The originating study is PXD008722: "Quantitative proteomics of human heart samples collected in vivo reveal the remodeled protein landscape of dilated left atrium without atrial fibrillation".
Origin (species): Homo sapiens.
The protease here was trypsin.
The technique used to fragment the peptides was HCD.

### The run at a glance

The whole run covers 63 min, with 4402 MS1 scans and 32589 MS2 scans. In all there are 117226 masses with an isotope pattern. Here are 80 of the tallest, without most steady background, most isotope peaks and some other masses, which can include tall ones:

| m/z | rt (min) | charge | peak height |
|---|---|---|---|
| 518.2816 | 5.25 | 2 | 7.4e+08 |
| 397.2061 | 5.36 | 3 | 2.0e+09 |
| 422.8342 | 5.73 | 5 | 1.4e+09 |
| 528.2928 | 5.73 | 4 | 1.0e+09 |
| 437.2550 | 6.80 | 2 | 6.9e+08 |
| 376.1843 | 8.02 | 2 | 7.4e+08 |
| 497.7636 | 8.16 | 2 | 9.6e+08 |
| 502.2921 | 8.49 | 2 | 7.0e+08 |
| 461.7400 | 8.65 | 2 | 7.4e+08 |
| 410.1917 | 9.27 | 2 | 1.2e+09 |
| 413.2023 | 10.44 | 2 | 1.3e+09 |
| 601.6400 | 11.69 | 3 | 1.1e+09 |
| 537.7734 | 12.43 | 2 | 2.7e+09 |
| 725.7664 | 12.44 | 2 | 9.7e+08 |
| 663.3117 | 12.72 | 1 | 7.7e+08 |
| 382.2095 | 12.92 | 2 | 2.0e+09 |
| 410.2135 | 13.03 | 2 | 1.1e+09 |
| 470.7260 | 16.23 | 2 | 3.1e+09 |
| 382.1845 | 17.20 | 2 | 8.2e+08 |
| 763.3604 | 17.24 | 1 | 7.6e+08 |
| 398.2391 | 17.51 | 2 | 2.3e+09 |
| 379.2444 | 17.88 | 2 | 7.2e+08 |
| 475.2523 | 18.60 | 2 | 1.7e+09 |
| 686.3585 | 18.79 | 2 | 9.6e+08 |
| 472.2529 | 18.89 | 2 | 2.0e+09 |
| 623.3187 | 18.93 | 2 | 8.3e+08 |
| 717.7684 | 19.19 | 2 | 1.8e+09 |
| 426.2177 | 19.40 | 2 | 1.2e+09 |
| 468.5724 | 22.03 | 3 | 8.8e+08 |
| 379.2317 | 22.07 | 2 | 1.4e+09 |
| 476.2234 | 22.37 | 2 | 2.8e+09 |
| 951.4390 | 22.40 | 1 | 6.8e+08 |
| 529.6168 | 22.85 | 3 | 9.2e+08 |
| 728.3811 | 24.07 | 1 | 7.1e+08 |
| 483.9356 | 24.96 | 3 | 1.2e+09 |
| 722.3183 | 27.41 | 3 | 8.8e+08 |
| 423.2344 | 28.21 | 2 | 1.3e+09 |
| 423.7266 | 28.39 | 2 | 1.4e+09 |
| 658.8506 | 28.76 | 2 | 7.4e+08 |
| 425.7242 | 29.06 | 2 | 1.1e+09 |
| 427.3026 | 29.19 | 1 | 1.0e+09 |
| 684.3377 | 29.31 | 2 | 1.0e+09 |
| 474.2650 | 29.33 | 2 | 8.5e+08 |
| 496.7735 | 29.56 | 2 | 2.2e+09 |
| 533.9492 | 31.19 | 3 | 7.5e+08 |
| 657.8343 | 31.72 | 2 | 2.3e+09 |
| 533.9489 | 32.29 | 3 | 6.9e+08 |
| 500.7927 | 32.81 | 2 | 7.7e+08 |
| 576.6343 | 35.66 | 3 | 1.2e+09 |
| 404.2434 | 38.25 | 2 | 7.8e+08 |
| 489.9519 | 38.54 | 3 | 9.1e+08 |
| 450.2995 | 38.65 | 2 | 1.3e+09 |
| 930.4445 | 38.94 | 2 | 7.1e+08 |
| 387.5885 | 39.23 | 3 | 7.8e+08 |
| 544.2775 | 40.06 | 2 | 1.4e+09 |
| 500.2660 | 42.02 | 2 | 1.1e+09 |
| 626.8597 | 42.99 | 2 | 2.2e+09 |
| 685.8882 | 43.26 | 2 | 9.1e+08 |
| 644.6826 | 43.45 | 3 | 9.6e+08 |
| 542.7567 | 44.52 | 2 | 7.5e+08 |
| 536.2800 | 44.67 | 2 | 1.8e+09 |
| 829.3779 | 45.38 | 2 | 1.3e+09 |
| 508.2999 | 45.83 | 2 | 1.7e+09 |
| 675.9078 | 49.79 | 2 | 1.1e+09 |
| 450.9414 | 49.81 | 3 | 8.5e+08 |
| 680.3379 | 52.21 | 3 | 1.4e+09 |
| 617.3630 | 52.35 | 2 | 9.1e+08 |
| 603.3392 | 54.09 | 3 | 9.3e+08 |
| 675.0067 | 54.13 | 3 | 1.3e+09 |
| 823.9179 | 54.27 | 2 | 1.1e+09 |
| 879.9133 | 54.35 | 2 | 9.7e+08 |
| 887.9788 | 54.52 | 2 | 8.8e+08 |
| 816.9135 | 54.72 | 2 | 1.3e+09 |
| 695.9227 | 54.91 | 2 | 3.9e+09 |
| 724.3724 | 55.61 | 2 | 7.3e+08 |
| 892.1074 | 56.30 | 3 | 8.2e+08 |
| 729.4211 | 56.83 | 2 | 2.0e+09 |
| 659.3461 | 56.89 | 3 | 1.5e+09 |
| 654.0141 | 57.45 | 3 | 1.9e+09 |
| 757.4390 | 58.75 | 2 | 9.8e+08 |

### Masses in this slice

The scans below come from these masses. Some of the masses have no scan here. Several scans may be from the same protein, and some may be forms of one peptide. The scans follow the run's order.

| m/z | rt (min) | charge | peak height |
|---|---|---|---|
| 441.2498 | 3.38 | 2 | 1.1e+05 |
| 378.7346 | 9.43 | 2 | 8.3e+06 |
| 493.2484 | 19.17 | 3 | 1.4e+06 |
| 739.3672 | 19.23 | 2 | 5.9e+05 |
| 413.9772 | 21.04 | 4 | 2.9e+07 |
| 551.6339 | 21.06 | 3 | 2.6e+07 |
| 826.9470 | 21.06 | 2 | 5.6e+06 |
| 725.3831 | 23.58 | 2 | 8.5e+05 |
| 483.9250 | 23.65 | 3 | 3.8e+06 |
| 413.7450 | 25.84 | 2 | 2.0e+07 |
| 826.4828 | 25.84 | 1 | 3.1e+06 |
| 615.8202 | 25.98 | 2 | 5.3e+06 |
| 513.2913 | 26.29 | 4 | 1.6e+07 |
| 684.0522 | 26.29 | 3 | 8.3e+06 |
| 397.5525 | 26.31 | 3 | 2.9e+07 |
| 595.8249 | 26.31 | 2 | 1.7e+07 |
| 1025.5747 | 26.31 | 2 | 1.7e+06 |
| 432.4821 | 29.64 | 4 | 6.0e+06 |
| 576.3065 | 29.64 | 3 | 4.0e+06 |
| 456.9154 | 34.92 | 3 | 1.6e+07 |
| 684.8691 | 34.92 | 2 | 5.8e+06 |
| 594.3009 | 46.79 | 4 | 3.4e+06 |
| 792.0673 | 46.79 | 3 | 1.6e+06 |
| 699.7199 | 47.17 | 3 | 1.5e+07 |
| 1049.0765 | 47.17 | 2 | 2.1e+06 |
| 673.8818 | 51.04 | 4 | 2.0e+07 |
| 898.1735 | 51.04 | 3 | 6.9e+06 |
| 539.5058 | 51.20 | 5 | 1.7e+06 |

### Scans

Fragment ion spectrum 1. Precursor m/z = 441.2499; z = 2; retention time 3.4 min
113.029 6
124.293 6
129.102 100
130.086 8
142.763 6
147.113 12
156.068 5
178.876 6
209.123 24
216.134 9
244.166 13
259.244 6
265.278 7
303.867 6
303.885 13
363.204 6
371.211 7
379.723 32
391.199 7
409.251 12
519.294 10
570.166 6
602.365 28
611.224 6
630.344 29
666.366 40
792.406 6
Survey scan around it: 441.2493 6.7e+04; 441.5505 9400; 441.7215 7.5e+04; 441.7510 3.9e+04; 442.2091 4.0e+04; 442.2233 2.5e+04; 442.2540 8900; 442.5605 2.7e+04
Candidates, best first:
#1 SKFKM[Oxidation]PK 0.99
Protein: Neuroblast differentiation-associated protein AHNAK (AHNAK, Q09666) (or a close relative)
Ions assigned:
- 129.102: y1-H2O+
- 666.366: y5+
- 602.365: y5-CH4SO+
- 244.166: y2+
- 147.113: y1+
- 409.251: prec-CH4SO++
- 519.294: y4+
- 216.134: b2+
- 130.086: y1-NH3+
- 391.199: y3+
- 363.204: b3+

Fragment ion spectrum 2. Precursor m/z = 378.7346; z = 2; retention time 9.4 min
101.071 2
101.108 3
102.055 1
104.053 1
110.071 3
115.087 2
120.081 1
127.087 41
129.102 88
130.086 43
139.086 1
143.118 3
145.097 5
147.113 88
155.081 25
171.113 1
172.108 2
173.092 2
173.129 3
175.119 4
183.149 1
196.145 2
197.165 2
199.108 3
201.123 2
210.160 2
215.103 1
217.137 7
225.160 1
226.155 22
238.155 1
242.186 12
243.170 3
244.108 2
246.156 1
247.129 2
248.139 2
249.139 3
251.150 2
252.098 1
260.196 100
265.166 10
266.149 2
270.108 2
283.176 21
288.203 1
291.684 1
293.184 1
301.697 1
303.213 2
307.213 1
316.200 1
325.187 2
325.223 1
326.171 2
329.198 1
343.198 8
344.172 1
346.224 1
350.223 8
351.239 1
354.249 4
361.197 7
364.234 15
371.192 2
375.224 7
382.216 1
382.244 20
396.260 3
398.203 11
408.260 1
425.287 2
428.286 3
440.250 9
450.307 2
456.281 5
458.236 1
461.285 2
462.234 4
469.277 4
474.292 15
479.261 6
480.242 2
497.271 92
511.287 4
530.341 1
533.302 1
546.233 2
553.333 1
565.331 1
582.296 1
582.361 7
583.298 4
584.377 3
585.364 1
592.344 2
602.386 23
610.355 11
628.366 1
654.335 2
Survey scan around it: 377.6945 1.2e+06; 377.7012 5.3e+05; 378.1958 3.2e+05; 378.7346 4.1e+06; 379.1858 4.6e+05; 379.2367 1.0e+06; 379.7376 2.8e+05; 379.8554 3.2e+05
Candidates, best first:
#1 GPKVDIK 0.99
Protein: Neuroblast differentiation-associated protein AHNAK (AHNAK, Q09666)
Ions assigned:
- 260.196: y2+
- 497.271: b5+
- 147.113: y1+
- 129.102: y1-H2O+
- 130.086: y1-NH3+
- 127.087: a2+
- 155.081: b2+
- 602.386: y5+
- 226.155: internal-PK
- 283.176: b3+
- 382.244: b4+
- 474.292: y4+
- 364.234: b4-H2O+
- 242.186: y2-H2O+
- 610.355: b6+
- 265.166: b3-H2O+
- 440.250: internal-PKVD
- 350.223: y6++
- 343.198: internal-KVD
- 582.361: a6+
- 375.224: y3+
- 479.261: b5-H2O+
- 456.281: y4-H2O+
- 469.277: a5+
- 354.249: a4+
- 243.170: y2-NH3+
- 249.139: b5++
- 101.108: K immonium
- 584.377: y5-H2O+
- 592.344: b6-H2O+
- 480.242: b5-NH3+
- 266.149: b3-NH3+
- 325.223: internal-PKV
- 553.333: internal-PKVDI
- 293.184: y5-NH3++
- 215.103: internal-VD
- 585.364: y5-NH3+
- 301.697: y5++

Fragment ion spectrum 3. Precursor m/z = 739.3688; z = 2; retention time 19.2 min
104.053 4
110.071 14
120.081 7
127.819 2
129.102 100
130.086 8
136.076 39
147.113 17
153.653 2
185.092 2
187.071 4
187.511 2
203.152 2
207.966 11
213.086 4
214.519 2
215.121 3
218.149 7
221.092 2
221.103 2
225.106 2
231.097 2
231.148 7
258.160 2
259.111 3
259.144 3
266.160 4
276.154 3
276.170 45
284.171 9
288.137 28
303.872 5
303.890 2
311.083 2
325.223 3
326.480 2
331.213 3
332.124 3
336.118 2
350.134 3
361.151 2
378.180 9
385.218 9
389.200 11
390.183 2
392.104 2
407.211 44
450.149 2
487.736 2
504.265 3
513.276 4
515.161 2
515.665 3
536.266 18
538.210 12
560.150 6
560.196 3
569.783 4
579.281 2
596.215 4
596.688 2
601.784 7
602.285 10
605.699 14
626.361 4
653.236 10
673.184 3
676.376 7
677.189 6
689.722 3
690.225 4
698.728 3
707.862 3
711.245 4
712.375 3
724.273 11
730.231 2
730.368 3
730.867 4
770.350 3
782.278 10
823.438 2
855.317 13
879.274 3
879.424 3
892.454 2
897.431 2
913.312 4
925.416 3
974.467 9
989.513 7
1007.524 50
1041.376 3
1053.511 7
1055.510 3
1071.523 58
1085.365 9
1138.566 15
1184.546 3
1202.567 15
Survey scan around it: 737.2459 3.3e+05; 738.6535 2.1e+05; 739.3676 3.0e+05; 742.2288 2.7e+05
Candidates, best first:
#1 FKMPSM[Oxidation]NIQTHK 0.99
Protein: Neuroblast differentiation-associated protein AHNAK (AHNAK, Q09666)
Ions assigned:
- 129.102: y1-H2O+
- 1071.523: y9+
- 1007.524: y9-CH4SO+
- 276.170: b2+
- 407.211: b3+
- 536.266: y9++
- 147.113: y1+
- 1202.567: y10+
- 1138.566: y10-CH4SO+
- 110.071: H immonium
- 389.200: b3-H2O+
- 602.285: y10++ 13C
- 385.218: y3+
- 974.467: y8+
- 284.171: y2+
- 130.086: y1-NH3+
- 120.081: F immonium
- 601.784: y10++
- 1053.511: y9-H2O+
- 513.276: y4+
- 730.867: prec-H2O++ 13C
- 569.783: y10-CH4SO++
- 266.160: y2-H2O+
- 104.053: M immonium
- 626.361: y5+
- 332.124: internal-PSM[Oxidation]
- 504.265: b4+
- 259.144: b2-NH3+
- 1184.546: y10-H2O+
- 730.368: prec-H2O++
- 390.183: b3-NH3+
- 361.151: b6-NH3++
- 258.160: b2-H2O+
- 823.438: y7-CH4SO+
- 487.736: y8++

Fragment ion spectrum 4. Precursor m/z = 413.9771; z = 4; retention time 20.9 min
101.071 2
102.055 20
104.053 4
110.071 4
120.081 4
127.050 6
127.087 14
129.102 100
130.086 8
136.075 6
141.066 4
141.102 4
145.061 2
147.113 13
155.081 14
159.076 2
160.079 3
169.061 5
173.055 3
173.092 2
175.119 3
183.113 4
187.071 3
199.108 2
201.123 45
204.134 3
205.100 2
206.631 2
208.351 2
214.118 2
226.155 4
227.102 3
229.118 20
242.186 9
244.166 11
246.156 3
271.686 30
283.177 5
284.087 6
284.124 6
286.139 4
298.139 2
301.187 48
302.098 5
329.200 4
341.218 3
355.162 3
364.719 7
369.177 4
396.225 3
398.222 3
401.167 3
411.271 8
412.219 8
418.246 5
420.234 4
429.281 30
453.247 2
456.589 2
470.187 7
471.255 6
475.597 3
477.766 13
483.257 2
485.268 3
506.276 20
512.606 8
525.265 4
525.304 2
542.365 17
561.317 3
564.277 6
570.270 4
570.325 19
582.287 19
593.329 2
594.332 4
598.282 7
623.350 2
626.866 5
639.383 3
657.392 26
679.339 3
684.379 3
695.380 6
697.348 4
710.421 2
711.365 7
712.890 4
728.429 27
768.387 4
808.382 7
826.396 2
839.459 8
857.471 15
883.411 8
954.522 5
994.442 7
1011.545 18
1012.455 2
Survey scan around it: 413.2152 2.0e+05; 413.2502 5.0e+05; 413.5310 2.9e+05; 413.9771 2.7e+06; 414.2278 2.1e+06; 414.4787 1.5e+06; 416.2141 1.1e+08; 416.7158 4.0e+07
Candidates, best first:
#1 VEGDLKGPEADIKGPK 0.99
Protein: Neuroblast differentiation-associated protein AHNAK (AHNAK, Q09666)
Ions assigned:
- 129.102: y1-H2O+
- 301.187: y3+
- 201.123: a2+
- 271.686: y5++
- 429.281: y4+
- 728.429: y7+
- 657.392: y6+
- 506.276: y10++
- 229.118: b2+
- 102.055: E immonium
- 570.325: y11++
- 1011.545: y10+
- 542.365: y5+
- 857.471: y8+
- 127.087: internal-GP-CO
- 155.081: internal-GP
- 147.113: y1+
- 477.766: y9++
- 244.166: y2+
- 242.186: internal-LK
- 839.459: y8-H2O+
- 411.271: y4-H2O+
- 130.086: y1-NH3+
- 412.219: internal-KGPE
- 364.719: y7++
- 284.124: internal-GPE
- 284.087: internal-EGD-H2O
- 418.246: y12+++
- 626.866: y12++
- 302.098: internal-EGD
- 169.061: internal-EG-H2O
- 283.177: y3-H2O+
- 954.522: y9+
- 329.200: y6++
- 226.155: y2-H2O+
- 420.234: y8-H2O++
- 712.890: y14++
- 286.139: b3+
- 187.071: internal-EG
- 475.597: y14+++
- 561.317: y11-H2O++
- 227.102: internal-PE
- 639.383: y6-H2O+
- 173.055: internal-GD
- 355.162: internal-GPEA
- 401.167: b4+
- 684.379: y13++
- 710.421: y7-H2O+
- 145.061: internal-GD-CO
- 159.076: internal-EG-CO
- 298.139: internal-PEA
- 206.631: y4-NH3++
- 199.108: internal-PE-CO
- 456.589: y13+++

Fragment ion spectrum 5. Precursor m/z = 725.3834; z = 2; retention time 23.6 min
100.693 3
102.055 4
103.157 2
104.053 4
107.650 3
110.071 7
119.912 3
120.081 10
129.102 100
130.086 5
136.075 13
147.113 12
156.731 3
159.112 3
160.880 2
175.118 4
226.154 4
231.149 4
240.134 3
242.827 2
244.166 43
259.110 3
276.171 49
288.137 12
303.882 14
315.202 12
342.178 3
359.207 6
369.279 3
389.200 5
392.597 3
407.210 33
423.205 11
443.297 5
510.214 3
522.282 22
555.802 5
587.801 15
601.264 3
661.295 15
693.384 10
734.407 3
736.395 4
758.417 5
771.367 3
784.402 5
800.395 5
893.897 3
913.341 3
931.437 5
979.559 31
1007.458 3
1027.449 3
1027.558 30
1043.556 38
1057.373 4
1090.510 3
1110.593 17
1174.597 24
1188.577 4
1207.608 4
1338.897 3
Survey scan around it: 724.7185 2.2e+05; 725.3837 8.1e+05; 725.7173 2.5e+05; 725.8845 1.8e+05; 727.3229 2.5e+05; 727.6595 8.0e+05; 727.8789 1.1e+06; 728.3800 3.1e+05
Candidates, best first:
#1 FKMPEM[Oxidation]NIKAPK 0.99
Protein: Neuroblast differentiation-associated protein AHNAK (AHNAK, Q09666)
Ions assigned:
- 129.102: y1-H2O+
- 276.171: b2+
- 244.166: y2+
- 1043.556: y9+
- 407.210: b3+
- 979.559: y9-CH4SO+
- 1174.597: y10+
- 522.282: y9++
- 1110.593: y10-CH4SO+
- 587.801: y10++
- 315.202: y3+
- 147.113: y1+
- 120.081: F immonium
- 693.384: prec-CH4SO++
- 555.802: y10-CH4SO++
- 443.297: y4+
- 389.200: b3-H2O+
- 130.086: y1-NH3+
- 104.053: M immonium
- 226.154: y2-H2O+
- 102.055: E immonium
- 601.264: internal-PEM[Oxidation]NI

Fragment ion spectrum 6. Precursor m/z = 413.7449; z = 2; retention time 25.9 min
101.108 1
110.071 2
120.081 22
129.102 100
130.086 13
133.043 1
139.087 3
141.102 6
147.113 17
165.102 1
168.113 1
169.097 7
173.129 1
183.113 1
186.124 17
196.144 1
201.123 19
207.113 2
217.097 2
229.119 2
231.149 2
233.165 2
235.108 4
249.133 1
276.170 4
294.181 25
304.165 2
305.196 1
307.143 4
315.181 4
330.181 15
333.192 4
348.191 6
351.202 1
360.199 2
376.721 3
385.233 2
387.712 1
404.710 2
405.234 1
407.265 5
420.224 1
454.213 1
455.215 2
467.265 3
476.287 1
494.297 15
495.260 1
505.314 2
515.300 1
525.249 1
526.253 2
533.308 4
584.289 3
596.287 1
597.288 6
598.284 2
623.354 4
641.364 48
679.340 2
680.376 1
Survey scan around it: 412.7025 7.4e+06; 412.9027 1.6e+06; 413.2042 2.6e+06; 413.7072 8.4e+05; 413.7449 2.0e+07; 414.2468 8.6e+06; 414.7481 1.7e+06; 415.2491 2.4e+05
Candidates, best first:
#1 GKFSLFK 0.99
Protein: Neuroblast differentiation-associated protein AHNAK (AHNAK, Q09666)
Ions assigned:
- 129.102: y1-H2O+
- 641.364: y5+
- 294.181: y2+
- 120.081: F immonium
- 201.123: internal-SL
- 186.124: b2+
- 147.113: y1+
- 494.297: y4+
- 330.181: internal-FSL-H2O
- 130.086: y1-NH3+
- 169.097: b2-NH3+
- 348.191: internal-FSL
- 407.265: y3+
- 235.108: internal-FS
- 315.181: b3-H2O+
- 333.192: b3+
- 533.308: b5+
- 623.354: y5-H2O+
- 276.170: y2-H2O+
- 376.721: y6-NH3++
- 385.233: y6++
- 217.097: internal-FS-H2O
- 505.314: a5+
- 207.113: internal-FS-CO
- 495.260: internal-FSLF
- 168.113: b2-H2O+
- 420.224: b4+
- 680.376: b6+
- 183.113: internal-SL-H2O
- 476.287: y4-H2O+
- 101.108: K immonium
- 173.129: internal-SL-CO
- 305.196: a3+
- 515.300: b5-H2O+
- 405.234: prec-NH3++

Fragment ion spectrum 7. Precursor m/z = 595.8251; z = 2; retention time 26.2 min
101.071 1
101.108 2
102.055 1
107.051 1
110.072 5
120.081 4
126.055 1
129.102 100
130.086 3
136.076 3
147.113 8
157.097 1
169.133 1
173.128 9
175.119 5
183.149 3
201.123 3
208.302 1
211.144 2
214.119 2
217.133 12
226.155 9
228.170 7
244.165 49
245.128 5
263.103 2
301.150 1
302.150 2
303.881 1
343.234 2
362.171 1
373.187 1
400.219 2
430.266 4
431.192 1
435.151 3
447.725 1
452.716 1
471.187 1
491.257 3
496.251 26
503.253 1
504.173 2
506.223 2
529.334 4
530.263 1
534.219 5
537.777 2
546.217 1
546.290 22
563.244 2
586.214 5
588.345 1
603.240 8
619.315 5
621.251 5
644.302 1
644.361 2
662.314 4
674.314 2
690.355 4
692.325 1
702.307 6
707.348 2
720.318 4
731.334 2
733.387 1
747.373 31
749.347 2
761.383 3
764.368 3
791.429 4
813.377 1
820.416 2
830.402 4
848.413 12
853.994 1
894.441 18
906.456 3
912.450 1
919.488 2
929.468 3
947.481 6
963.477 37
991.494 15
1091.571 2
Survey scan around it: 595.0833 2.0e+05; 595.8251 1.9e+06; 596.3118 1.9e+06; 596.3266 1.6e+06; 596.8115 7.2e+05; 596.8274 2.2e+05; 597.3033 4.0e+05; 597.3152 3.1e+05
Candidates, best first:
#1 VKGDFDVSVPK 0.99
Protein: Neuroblast differentiation-associated protein AHNAK (AHNAK, Q09666)
Ions assigned:
- 129.102: y1-H2O+
- 244.165: y2+
- 963.477: y9+
- 546.290: y10++
- 848.413: b8+
- 226.155: y2-H2O+
- 147.113: y1+
- 228.170: b2+
- 947.481: b9+
- 830.402: b8-H2O+
- 529.334: y5+
- 791.429: y7+
- 120.081: F immonium
- 430.266: y4+
- 662.314: b6+
- 435.151: internal-GDFD
- 929.468: b9-H2O+
- 906.456: y8+
- 130.086: y1-NH3+
- 761.383: b7+
- 343.234: y3+
- 211.144: b2-NH3+
- 400.219: b4+
- 1091.571: y10+
- 820.416: a8+
- 101.108: K immonium
- 537.777: y10-NH3++
- 919.488: a9+
- 644.361: y6+
- 362.171: internal-FDV
- 733.387: a7+
- 644.302: b6-H2O+
- 530.263: b5-NH3+
- 301.150: internal-KGD

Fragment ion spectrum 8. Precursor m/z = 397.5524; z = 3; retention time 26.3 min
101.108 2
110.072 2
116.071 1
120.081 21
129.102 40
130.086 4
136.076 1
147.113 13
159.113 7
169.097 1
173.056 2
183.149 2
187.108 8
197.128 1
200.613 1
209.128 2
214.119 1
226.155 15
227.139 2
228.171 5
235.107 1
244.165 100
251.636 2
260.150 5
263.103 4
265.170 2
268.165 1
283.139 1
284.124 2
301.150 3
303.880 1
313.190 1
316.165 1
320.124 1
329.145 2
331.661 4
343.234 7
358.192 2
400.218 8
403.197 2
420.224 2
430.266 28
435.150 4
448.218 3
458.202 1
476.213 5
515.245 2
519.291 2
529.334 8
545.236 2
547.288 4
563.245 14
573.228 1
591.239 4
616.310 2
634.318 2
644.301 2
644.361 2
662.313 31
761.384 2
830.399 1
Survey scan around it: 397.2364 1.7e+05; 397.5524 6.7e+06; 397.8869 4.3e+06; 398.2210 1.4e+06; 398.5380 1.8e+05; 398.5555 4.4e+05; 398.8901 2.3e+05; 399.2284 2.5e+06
Same neutral mass as scan 7, at another charge and at about the same time. Shared peaks include scan 7's b6+, b7+, y1+, y2+, y3+, y4+, y5+ and y6+.
Candidates, best first:
#1 VKGDFDVSVPK 0.99
Protein: Neuroblast differentiation-associated protein AHNAK (AHNAK, Q09666)
Ions assigned:
- 244.165: y2+
- 129.102: y1-H2O+
- 662.313: b6+
- 430.266: y4+
- 120.081: F immonium
- 226.155: y2-H2O+
- 147.113: y1+
- 529.334: y5+
- 400.218: b4+
- 187.108: internal-VS
- 343.234: y3+
- 159.113: internal-VS-CO
- 228.171: b2+
- 435.150: internal-GDFD
- 130.086: y1-NH3+
- 331.661: b6++
- 547.288: b5+
- 263.103: internal-DF
- 448.218: internal-KGDF
- 301.150: internal-KGD
- 644.361: y6+
- 101.108: K immonium
- 644.301: b6-H2O+
- 173.056: internal-GD
- 519.291: a5+
- 634.318: a6+
- 227.139: y2-NH3+
- 265.170: y5++
- 761.384: b7+
- 197.128: internal-VP
- 320.124: internal-GDF
- 830.399: b8-H2O+
- 169.097: internal-VS-H2O
- 268.165: b3-NH3+
- 235.107: internal-DF-CO
- 200.613: b4++

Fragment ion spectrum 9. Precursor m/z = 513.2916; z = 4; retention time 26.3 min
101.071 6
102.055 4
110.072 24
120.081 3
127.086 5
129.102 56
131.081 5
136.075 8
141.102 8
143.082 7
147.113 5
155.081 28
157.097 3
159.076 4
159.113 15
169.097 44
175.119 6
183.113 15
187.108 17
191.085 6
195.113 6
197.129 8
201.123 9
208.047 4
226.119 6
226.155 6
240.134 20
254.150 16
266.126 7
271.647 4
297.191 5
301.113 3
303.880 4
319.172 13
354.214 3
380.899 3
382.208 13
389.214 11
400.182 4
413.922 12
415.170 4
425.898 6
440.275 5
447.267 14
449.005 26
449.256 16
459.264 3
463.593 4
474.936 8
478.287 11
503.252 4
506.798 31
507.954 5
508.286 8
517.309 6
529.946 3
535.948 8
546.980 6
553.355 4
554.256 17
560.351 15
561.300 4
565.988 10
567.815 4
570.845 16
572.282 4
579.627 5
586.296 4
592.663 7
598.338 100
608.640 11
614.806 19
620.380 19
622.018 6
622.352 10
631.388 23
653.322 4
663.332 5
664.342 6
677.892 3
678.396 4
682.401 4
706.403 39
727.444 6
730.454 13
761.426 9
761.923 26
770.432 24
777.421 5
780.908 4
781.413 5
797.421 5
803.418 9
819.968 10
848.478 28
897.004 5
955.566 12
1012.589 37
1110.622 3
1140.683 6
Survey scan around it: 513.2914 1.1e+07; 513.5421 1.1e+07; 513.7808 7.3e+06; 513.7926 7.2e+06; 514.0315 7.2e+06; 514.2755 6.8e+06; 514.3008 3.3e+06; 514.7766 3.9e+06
Candidates, best first:
#1 VSAPGVQGDVKGPQVALKGSR 0.99
Protein: Neuroblast differentiation-associated protein AHNAK (AHNAK, Q09666)
Ions assigned:
- 598.338: y18+++
- 129.102: internal-GV-CO
- 169.097: b2-H2O+
- 706.403: y14++
- 1012.589: y10+
- 506.798: y10++
- 155.081: internal-PG
- 848.478: y17++
- 449.005: y18++++
- 761.923: y15-NH3++
- 770.432: y15++
- 631.388: y6+
- 240.134: b3-H2O+
- 620.380: y12++
- 187.108: b2+
- 554.256: internal-PGVQGD
- 254.150: internal-PGV
- 449.256: y18++++ 13C
- 570.845: y11++
- 159.113: a2+
- 560.351: y5+
- 447.267: y4+
- 382.208: internal-PGVQ
- 319.172: y3+
- 730.454: y7+
- 955.566: y9+
- 413.922: y12+++
- 478.287: y9++
- 565.988: y17+++
- 622.352: y19+++ 13C
- 819.968: y16++
- 761.426: y15-H2O++
- 1140.683: y11+
- 226.119: internal-PQ
- 622.018: y19+++
- 546.980: y16+++
- 175.119: y1+
- 101.071: Q immonium
- 897.004: y18++
- 131.081: internal-SA-CO
- 127.086: internal-PG-CO
- 678.396: y13++ 13C
- 400.182: internal-VQGD
- 159.076: internal-SA
- 380.899: y11+++
- 677.892: y13++
- 157.097: internal-GV
- 301.113: internal-QGD

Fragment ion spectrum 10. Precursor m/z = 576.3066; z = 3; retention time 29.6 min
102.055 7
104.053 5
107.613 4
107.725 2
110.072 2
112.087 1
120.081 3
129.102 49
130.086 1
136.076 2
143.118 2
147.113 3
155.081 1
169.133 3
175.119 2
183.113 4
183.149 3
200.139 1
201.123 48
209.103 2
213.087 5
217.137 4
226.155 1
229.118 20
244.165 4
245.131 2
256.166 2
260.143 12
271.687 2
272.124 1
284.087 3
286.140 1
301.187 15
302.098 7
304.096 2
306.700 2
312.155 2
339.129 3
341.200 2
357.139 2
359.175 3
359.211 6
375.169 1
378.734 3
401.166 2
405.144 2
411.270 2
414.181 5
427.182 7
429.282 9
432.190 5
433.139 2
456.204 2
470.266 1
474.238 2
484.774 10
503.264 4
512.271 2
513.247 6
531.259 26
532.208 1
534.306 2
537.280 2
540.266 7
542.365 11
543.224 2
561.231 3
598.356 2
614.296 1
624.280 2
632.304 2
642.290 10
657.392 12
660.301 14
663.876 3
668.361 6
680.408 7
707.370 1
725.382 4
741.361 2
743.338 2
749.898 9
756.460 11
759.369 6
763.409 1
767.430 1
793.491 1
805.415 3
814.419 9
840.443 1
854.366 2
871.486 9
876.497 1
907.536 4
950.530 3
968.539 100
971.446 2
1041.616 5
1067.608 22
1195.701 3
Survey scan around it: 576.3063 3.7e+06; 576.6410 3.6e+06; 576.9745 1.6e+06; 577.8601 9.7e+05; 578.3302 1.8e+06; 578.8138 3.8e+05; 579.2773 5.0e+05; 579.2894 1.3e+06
Candidates, best first:
#1 VEGDMKVPDVDIKGPK 0.99
Protein: Neuroblast differentiation-associated protein AHNAK (AHNAK, Q09666)
Ions assigned:
- 968.539: y9+
- 129.102: y1-H2O+
- 201.123: a2+
- 1067.608: y10+
- 229.118: b2+
- 301.187: y3+
- 660.301: b6+
- 260.143: internal-MK
- 657.392: y6+
- 542.365: y5+
- 756.460: y7+
- 484.774: y9++
- 642.290: b6-H2O+
- 429.282: y4+
- 749.898: y14++
- 814.419: y15++
- 871.486: y8+
- 302.098: internal-EGD
- 540.266: internal-PDVDI
- 102.055: E immonium
- 427.182: internal-PDVD
- 668.361: internal-PDVDIK
- 359.211: internal-MKV
- 759.369: b7+
- 104.053: M immonium
- 213.087: internal-PD
- 432.190: internal-GDMK
- 244.165: y2+
- 950.530: y9-H2O+
- 805.415: y15-H2O++
- 1195.701: y11+
- 147.113: y1+
- 378.734: y7++
- 284.087: internal-EGD-H2O
- 663.876: y12++
- 312.155: internal-VPD
- 401.166: b4+
- 433.139: internal-EGDM
- 534.306: y10++
- 632.304: a6+
- 304.096: internal-GDM
- 411.270: y4-H2O+
- 271.687: y5++
- 474.238: internal-DMKV
- 971.446: b9+
- 598.356: y11++
- 741.361: b7-H2O+
- 532.208: b5+
- 226.155: y2-H2O+
- 130.086: y1-NH3+
- 375.169: internal-DMK
- 286.140: b3+
- 155.081: internal-GP
Another precursor seems to contribute: LMNLPLHSVK (2+, m/z 576.33): b2+ 245.131, b3+ 359.175, y6+ 680.408, y7+ 793.491, y8+ 907.536

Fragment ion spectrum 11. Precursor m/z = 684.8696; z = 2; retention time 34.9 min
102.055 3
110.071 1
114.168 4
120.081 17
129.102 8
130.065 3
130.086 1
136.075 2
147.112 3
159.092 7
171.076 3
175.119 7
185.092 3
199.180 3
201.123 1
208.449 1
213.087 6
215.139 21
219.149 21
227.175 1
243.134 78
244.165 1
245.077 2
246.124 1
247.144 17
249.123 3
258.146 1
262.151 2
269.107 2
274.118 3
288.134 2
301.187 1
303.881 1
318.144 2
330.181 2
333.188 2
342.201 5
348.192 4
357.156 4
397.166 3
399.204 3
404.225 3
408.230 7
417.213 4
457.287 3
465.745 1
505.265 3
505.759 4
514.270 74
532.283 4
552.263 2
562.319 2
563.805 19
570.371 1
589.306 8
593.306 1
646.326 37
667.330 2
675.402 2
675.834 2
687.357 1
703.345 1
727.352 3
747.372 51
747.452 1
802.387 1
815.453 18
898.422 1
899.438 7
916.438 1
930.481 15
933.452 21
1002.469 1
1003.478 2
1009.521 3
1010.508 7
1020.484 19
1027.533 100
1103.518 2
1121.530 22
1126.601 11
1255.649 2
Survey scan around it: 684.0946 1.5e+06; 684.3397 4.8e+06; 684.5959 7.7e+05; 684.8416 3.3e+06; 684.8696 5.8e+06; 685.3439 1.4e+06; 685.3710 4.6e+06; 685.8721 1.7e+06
Candidates, best first:
#1 LEVPDMNIRGPK 0.99
Protein: Neuroblast differentiation-associated protein AHNAK (AHNAK, Q09666)
Ions assigned:
- 1027.533: y9+
- 243.134: b2+
- 514.270: y9++
- 215.139: a2+
- 563.805: y10++
- 815.453: y7+
- 930.481: y8+
- 1126.601: y10+
- 129.102: y1-H2O+
- 408.230: y7++
- 1010.508: y9-NH3+
- 213.087: internal-PD
- 342.201: b3+
- 505.759: y9-NH3++
- 727.352: internal-PDMNIR
- 457.287: y4+
- 102.055: E immonium
- 1009.521: y9-H2O+
- 185.092: internal-PD-CO
- 505.265: y9-H2O++
- 147.112: y1+
- 1255.649: y11+
- 465.745: y8++
- 570.371: y5+
- 301.187: y3+
- 130.086: y1-NH3+
- 244.165: y2+
Another precursor seems to contribute: VFTSWTGGGAAASR (2+, m/z 684.34): y1+ 175.119, b2+ 247.144, y2+ 262.151, y3+ 333.188, b3+ 348.192, y4+ 404.225, y6+ 532.283, y7+ 589.306, y8+ 646.326, y9+ 747.372, y10+ 933.452, y11+ 1020.484, y12+ 1121.530

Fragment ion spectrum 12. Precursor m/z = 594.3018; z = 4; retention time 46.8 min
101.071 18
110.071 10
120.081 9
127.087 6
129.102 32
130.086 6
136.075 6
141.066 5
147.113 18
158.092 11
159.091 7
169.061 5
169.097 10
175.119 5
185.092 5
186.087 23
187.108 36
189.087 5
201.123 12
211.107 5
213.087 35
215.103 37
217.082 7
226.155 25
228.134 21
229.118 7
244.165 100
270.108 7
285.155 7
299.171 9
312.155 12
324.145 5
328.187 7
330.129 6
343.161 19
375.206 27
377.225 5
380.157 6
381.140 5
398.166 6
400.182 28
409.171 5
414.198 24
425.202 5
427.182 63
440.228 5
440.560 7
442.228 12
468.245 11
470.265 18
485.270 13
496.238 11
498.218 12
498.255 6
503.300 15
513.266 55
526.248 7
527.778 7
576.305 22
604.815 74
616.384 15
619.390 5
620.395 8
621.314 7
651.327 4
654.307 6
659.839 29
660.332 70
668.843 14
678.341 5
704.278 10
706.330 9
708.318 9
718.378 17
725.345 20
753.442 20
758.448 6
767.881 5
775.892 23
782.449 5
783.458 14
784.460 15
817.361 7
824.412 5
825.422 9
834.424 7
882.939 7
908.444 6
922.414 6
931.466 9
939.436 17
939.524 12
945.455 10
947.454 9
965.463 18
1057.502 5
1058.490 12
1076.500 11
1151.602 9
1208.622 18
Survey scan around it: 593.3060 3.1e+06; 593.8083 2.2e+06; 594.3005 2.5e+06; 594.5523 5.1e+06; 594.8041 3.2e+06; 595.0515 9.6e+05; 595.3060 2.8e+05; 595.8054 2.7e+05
Candidates, best first:
#1 VDINAPDVDVQGPDWHLKMPK 0.99
Protein: Neuroblast differentiation-associated protein AHNAK (AHNAK, Q09666)
Ions assigned:
- 244.165: y2+
- 604.815: y10++
- 660.332: y11-NH3++
- 427.182: internal-PDVD
- 513.266: b5+
- 215.103: b2+
- 187.108: a2+
- 213.087: internal-PD
- 129.102: y1-H2O+
- 659.839: y11-H2O++
- 400.182: internal-DVQG
- 375.206: y3+
- 226.155: y2-H2O+
- 414.198: internal-DINA
- 186.087: internal-NA
- 775.892: y13++
- 576.305: y9++
- 228.134: internal-IN
- 753.442: y6+
- 725.345: b7+
- 343.161: internal-DIN
- 1208.622: y10+
- 470.265: y7++
- 101.071: Q immonium
- 147.113: y1+
- 718.378: y12++
- 939.436: b9+
- 616.384: y5+
- 503.300: y4+
- 668.843: y11++
- 485.270: a5+
- 442.228: b4+
- 201.123: internal-DI-CO
- 312.155: internal-PDV
- 939.524: y7+
- 158.092: internal-NA-CO
- 496.238: b5-NH3+
- 110.071: H immonium
- 169.097: internal-AP
- 708.318: b7-NH3+
- 1151.602: y9+
- 825.422: y14++
- 299.171: internal-INA
- 931.466: y16++
- 621.314: y16+++
- 882.939: y15++
- 527.778: y8++
- 328.187: b3+
- 159.091: W immonium
- 285.155: internal-VQG
- 526.248: internal-PDVDV
- 270.108: internal-GPD
- 229.118: internal-DI
- 130.086: y1-NH3+
- 922.414: b9-NH3+
- 398.166: internal-NAPD
- 330.129: internal-DVD
- 654.307: internal-PDVDVQ
- 824.412: b8+
- 425.202: b4-NH3+
- 324.145: internal-WH
- 1057.502: b19-NH3++
- 185.092: internal-PD-CO
- 377.225: y6++

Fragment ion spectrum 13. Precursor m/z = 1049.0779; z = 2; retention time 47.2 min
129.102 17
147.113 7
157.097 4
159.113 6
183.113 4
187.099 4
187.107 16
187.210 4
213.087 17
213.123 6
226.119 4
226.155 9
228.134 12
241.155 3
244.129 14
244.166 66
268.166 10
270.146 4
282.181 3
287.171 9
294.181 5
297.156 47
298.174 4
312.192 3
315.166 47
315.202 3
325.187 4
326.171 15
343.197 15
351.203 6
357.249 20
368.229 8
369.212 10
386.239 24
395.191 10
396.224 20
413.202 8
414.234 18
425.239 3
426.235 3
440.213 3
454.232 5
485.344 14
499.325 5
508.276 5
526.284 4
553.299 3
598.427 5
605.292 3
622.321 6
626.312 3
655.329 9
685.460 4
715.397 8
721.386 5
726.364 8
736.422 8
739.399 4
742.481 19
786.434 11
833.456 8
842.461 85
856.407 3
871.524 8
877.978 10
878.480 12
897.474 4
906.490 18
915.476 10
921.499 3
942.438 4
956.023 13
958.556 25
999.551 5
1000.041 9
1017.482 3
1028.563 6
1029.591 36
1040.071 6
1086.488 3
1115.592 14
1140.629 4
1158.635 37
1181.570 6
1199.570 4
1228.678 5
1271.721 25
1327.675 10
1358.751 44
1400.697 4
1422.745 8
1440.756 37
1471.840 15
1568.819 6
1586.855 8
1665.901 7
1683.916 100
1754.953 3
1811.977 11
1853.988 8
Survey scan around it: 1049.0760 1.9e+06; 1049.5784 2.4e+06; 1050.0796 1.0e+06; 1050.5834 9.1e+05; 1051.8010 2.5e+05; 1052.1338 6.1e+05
Candidates, best first:
#1 VSVGAPDLSLEASEGSIKLPK 0.99
Protein: Neuroblast differentiation-associated protein AHNAK (AHNAK, Q09666)
Ions assigned:
- 1683.916: y16+
- 842.461: y16++
- 244.166: y2+
- 315.166: internal-SVGA
- 1358.751: y13+
- 1158.635: y11+
- 1029.591: y10+
- 1271.721: y12+
- 958.556: y9+
- 386.239: a5+
- 396.224: b5-H2O+
- 357.249: y3+
- 742.481: y7+
- 906.490: y18++
- 414.234: b5+
- 129.102: y1-H2O+
- 213.087: internal-PD
- 187.107: b2+
- 326.171: internal-PDL
- 1471.840: y14+
- 343.197: b4+
- 244.129: internal-SVG
- 485.344: y4+
- 956.023: y19++
- 228.134: internal-VGA
- 878.480: y17++ 13C
- 1811.977: y18+
- 268.166: b3-H2O+
- 877.978: y17++
- 226.155: y2-H2O+
- 655.329: internal-PDLSLE
- 833.456: y16-H2O++
- 413.202: internal-PDLS
- 736.422: y14++
- 871.524: y8+
- 1586.855: y15+
- 1853.988: b19+
- 147.113: y1+
- 1665.901: y16-H2O+
- 159.113: a2+
- 1040.071: prec-H2O++
- 721.386: b8-H2O+
- 598.427: y5+
- 226.119: internal-GAP
- 157.097: internal-VG
- 685.460: y6+
- 526.284: internal-PDLSL
- 739.399: b8+
- 1140.629: y11-H2O+
- 325.187: b4-H2O+
- 1754.953: y17+
- 315.202: a4+
- 626.312: b7+
- 921.499: b10-H2O+

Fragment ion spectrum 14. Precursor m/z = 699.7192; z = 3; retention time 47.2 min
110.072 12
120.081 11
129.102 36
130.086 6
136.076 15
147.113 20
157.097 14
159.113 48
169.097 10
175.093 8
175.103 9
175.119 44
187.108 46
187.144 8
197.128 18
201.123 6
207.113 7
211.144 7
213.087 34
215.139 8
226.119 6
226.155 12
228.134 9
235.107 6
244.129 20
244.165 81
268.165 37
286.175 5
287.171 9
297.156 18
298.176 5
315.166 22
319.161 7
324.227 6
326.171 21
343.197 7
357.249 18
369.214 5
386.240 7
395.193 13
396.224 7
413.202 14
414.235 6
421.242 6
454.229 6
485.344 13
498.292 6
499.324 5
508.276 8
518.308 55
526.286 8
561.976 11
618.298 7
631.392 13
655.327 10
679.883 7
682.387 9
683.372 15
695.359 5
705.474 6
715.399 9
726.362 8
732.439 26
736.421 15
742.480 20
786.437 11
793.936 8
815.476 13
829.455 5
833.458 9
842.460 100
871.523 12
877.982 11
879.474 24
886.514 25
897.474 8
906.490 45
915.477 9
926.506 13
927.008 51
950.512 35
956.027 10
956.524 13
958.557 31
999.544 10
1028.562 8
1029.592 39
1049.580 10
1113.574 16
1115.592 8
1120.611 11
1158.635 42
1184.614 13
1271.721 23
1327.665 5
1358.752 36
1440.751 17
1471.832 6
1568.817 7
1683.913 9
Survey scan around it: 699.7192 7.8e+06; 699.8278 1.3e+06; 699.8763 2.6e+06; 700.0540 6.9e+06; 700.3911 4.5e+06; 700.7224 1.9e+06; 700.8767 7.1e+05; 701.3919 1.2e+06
Same neutral mass as scan 13, at another charge and at about the same time. Recurring here: scan 13's y13+, y14+, y14++, y16+, y16++, y17++, y18++ and y19++.
Candidates, best first:
#1 VSVGAPDLSLEASEGSIKLPK 0.99
Protein: Neuroblast differentiation-associated protein AHNAK (AHNAK, Q09666)
Ions assigned:
- 842.460: y16++
- 244.165: y2+
- 159.113: a2+
- 187.108: b2+
- 906.490: y18++
- 1158.635: y11+
- 1029.592: y10+
- 268.165: b3-H2O+
- 129.102: y1-H2O+
- 1358.752: y13+
- 213.087: internal-PD
- 958.557: y9+
- 1271.721: y12+
- 315.166: internal-SVGA
- 326.171: internal-PDL
- 742.480: y7+
- 244.129: internal-SVG
- 147.113: y1+
- 357.249: y3+
- 736.421: y14++
- 157.097: internal-VG
- 413.202: internal-PDLS
- 956.524: y19++ 13C
- 485.344: y4+
- 226.155: y2-H2O+
- 871.523: y8+
- 877.982: y17++
- 956.027: y19++
- 999.544: y20++
- 655.327: internal-PDLSLE
- 169.097: b2-H2O+
- 228.134: internal-VGA
- 833.458: y16-H2O++
- 1683.913: y16+
- 526.286: internal-PDLSL
- 793.936: y15++
- 386.240: a5+
- 396.224: b5-H2O+
- 211.144: internal-LP
- 343.197: b4+
- 679.883: y13++
- 226.119: internal-GAP
- 201.123: internal-LS
- 130.086: y1-NH3+
- 414.235: b5+
- 1471.832: y14+
- 286.175: b3+
Another precursor seems to contribute: LTAYAM[Oxidation]TIPFVR (2+, m/z 699.88): y1+ 175.119, b2+ 215.139, y4+ 518.308, y5+ 631.392, y6+ 732.439, y7+ 879.474, y8+ 950.512, y9+ 1113.574, y10+ 1184.614

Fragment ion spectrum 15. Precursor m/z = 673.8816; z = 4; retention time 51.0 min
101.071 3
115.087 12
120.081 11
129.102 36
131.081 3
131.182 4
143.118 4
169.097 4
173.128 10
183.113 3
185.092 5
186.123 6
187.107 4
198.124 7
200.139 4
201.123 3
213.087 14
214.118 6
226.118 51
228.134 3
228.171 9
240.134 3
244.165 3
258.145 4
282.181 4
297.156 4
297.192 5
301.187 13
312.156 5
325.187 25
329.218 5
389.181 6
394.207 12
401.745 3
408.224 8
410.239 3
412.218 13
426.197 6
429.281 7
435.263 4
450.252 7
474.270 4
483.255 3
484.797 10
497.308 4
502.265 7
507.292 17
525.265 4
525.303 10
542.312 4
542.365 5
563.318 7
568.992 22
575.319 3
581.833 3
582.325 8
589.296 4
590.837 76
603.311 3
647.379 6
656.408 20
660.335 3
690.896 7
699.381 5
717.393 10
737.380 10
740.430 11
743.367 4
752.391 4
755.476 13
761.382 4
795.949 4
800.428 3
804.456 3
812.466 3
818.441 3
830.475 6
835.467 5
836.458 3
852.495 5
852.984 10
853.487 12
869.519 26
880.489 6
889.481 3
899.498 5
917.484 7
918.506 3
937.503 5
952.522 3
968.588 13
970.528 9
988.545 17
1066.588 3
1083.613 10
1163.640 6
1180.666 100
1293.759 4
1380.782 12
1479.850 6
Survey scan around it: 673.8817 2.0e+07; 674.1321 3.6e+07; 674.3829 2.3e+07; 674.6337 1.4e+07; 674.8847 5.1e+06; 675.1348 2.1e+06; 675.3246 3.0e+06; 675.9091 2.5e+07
Candidates, best first:
#1 VKTPSFGISAPQVSIPDVNVNLKGPK 0.99
Protein: Neuroblast differentiation-associated protein AHNAK (AHNAK, Q09666)
Ions assigned:
- 1180.666: y11+
- 590.837: y11++
- 226.118: internal-PQ
- 129.102: y1-H2O+
- 869.519: y8+
- 325.187: internal-PQV
- 568.992: y16+++
- 656.408: y6+
- 988.545: b10+
- 213.087: internal-PD
- 968.588: y9+
- 301.187: y3+
- 412.218: internal-PQVS
- 755.476: y7+
- 853.487: y16++ 13C
- 1380.782: y13+
- 120.081: F immonium
- 740.430: y14++
- 484.797: y9++
- 717.393: b7+
- 173.128: internal-IS-CO
- 525.303: internal-PQVSI
- 852.984: y16++
- 1083.613: y10+
- 228.171: b2+
- 970.528: b10-H2O+
- 582.325: y11-NH3++
- 690.896: y13++
- 198.124: internal-PQ-CO
- 502.265: internal-PSFGI
- 429.281: y4+
- 450.252: b9-H2O++
- 214.118: internal-VN
- 426.197: internal-PDVN
- 1163.640: y11-NH3+
- 389.181: internal-PSFG
- 1479.850: y14+
- 830.475: b8+
- 647.379: y12++
- 186.123: internal-KG
- 329.218: b3+
- 899.498: b9-H2O+
- 852.495: y8-NH3+
- 312.156: internal-PDV
- 542.365: y5+
- 185.092: internal-PS
- 699.381: b7-H2O+
- 200.139: internal-QV-CO
- 589.296: internal-PSFGIS
- 1293.759: y12+
- 795.949: y15-NH3++
- 435.263: y8++
- 525.265: internal-PDVNV
- 187.107: internal-VS
- 542.312: y10++
- 297.156: internal-APQ
- 258.145: internal-GIS
- 169.097: internal-AP
- 228.134: internal-QV
- 244.165: y2+
- 804.456: y15++
- 240.134: internal-GIS-H2O
- 581.833: y11-H2O++
- 812.466: b8-H2O+
- 1066.588: y10-NH3+
- 201.123: internal-IS
- 101.071: Q immonium
- 183.113: internal-IS-H2O

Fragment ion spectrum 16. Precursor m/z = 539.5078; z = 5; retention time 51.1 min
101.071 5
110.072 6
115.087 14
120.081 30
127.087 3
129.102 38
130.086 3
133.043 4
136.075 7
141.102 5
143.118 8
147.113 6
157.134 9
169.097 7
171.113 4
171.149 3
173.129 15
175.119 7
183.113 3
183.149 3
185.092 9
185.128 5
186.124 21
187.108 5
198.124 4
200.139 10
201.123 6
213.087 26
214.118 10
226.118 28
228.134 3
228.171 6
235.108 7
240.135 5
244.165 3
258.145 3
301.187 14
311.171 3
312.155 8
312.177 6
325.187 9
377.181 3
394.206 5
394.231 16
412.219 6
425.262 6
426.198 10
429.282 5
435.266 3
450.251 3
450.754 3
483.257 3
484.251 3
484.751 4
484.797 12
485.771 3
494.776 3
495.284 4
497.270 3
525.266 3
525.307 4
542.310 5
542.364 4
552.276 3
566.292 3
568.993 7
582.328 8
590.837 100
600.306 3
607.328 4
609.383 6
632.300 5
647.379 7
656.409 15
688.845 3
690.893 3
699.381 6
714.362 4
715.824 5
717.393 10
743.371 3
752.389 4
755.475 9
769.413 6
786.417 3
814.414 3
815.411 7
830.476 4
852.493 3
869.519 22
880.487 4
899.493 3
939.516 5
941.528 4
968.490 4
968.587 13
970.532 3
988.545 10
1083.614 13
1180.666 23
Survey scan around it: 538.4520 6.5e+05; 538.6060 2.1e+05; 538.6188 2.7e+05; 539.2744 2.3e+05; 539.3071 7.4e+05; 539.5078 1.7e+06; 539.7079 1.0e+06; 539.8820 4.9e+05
Candidates, best first:
#1 VKTPSFGISAPQVSIPDVNVNLKGPK as its M+1 isotope 0.99
Protein: Neuroblast differentiation-associated protein AHNAK (AHNAK, Q09666)
Ions assigned:
- 590.837: y11++
- 129.102: y1-H2O+
- 120.081: F immonium
- 226.118: internal-PQ
- 213.087: internal-PD
- 1180.666: y11+
- 869.519: y8+
- 186.124: internal-KG
- 394.231: y11+++
- 656.409: y6+
- 173.129: internal-IS-CO
- 301.187: y3+
- 968.587: y9+
- 1083.614: y10+
- 484.797: y9++
- 717.393: b7+
- 988.545: b10+
- 214.118: internal-VN
- 426.198: internal-PDVN
- 200.139: internal-QV-CO
- 185.092: internal-PS
- 325.187: internal-PQV
- 755.475: y7+
- 582.328: y11-NH3++
- 143.118: internal-GI-CO
- 312.155: internal-PDV
- 235.108: internal-SF
- 568.993: y16+++
- 169.097: internal-AP
- 647.379: y12++
- 228.171: b2+
- 147.113: y1+
- 412.219: internal-PQVS
- 201.123: internal-IS
- 699.381: b7-H2O+
- 101.071: Q immonium
- 542.310: y10++
- 429.282: y4+
- 240.135: internal-GIS-H2O
- 141.102: internal-AP-CO
- 187.108: internal-VS
- 171.113: internal-GI
- 607.328: b12++
- 542.364: y5+
- 198.124: internal-PQ-CO
- 830.476: b8+
- 690.893: y13++
- 450.754: b9-H2O++ 13C
- 852.493: y8-NH3+
- 183.113: internal-IS-H2O
- 494.776: b10++
- 525.266: internal-PDVNV
- 228.134: internal-QV
- 435.266: y8++
- 450.251: b9-H2O++
- 899.493: b9-H2O+
- 244.165: y2+
- 258.145: internal-GIS
- 970.532: b10-H2O+
- 130.086: y1-NH3+
- 485.771: b10-H2O++

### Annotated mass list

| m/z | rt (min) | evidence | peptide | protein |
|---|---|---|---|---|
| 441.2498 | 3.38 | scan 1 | SKFKM[Oxidation]PK | AHNAK (or a close relative) |
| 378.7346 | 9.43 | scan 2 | GPKVDIK | AHNAK |
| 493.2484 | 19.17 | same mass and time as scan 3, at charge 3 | FKMPSM[Oxidation]NIQTHK | AHNAK |
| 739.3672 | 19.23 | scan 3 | FKMPSM[Oxidation]NIQTHK | AHNAK |
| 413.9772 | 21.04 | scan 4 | VEGDLKGPEADIKGPK | AHNAK |
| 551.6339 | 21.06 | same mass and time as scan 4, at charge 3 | VEGDLKGPEADIKGPK | AHNAK |
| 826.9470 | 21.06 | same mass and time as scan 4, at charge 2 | VEGDLKGPEADIKGPK | AHNAK |
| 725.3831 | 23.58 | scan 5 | FKMPEM[Oxidation]NIKAPK | AHNAK |
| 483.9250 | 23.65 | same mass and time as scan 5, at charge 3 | FKMPEM[Oxidation]NIKAPK | AHNAK |
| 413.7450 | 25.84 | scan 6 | GKFSLFK | AHNAK |
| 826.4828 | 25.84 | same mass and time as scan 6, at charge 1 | GKFSLFK | AHNAK |
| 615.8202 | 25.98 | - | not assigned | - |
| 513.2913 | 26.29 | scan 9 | VSAPGVQGDVKGPQVALKGSR | AHNAK |
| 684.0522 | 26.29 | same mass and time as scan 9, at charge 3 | VSAPGVQGDVKGPQVALKGSR | AHNAK |
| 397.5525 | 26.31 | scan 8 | VKGDFDVSVPK | AHNAK |
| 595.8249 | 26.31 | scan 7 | VKGDFDVSVPK | AHNAK |
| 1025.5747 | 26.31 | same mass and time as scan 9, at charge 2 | VSAPGVQGDVKGPQVALKGSR | AHNAK |
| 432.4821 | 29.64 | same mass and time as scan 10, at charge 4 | VEGDMKVPDVDIKGPK | AHNAK |
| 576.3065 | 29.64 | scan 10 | VEGDMKVPDVDIKGPK | AHNAK |
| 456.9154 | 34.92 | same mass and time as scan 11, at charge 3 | LEVPDMNIRGPK | AHNAK |
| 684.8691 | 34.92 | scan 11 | LEVPDMNIRGPK | AHNAK |
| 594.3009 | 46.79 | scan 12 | VDINAPDVDVQGPDWHLKMPK | AHNAK |
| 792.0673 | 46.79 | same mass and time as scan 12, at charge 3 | VDINAPDVDVQGPDWHLKMPK | AHNAK |
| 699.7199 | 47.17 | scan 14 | VSVGAPDLSLEASEGSIKLPK | AHNAK |
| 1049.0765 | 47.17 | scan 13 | VSVGAPDLSLEASEGSIKLPK | AHNAK |
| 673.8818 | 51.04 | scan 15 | VKTPSFGISAPQVSIPDVNVNLKGPK | AHNAK |
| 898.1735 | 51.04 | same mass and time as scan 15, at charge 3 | VKTPSFGISAPQVSIPDVNVNLKGPK | AHNAK |
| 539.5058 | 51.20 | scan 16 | VKTPSFGISAPQVSIPDVNVNLKGPK as its M+1 isotope | AHNAK |

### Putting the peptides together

- Scans 1, 2, 3, 4, 5, 6, 7, 8, 9, 10, 11, 12, 13, 14, 15 and 16: 13 peptides of Neuroblast differentiation-associated protein AHNAK (AHNAK, Q09666). These scans cover residues 520-540, 934-945, 1105-1111, 1567-1578, 1767-1773, 2482-2493, 3116-3152, 4746-4761, 4863-4873, 5182-5207, 5385-5405 and 5766-5772 of its 5890 residues. 1 of the peptides could also come from a close relative.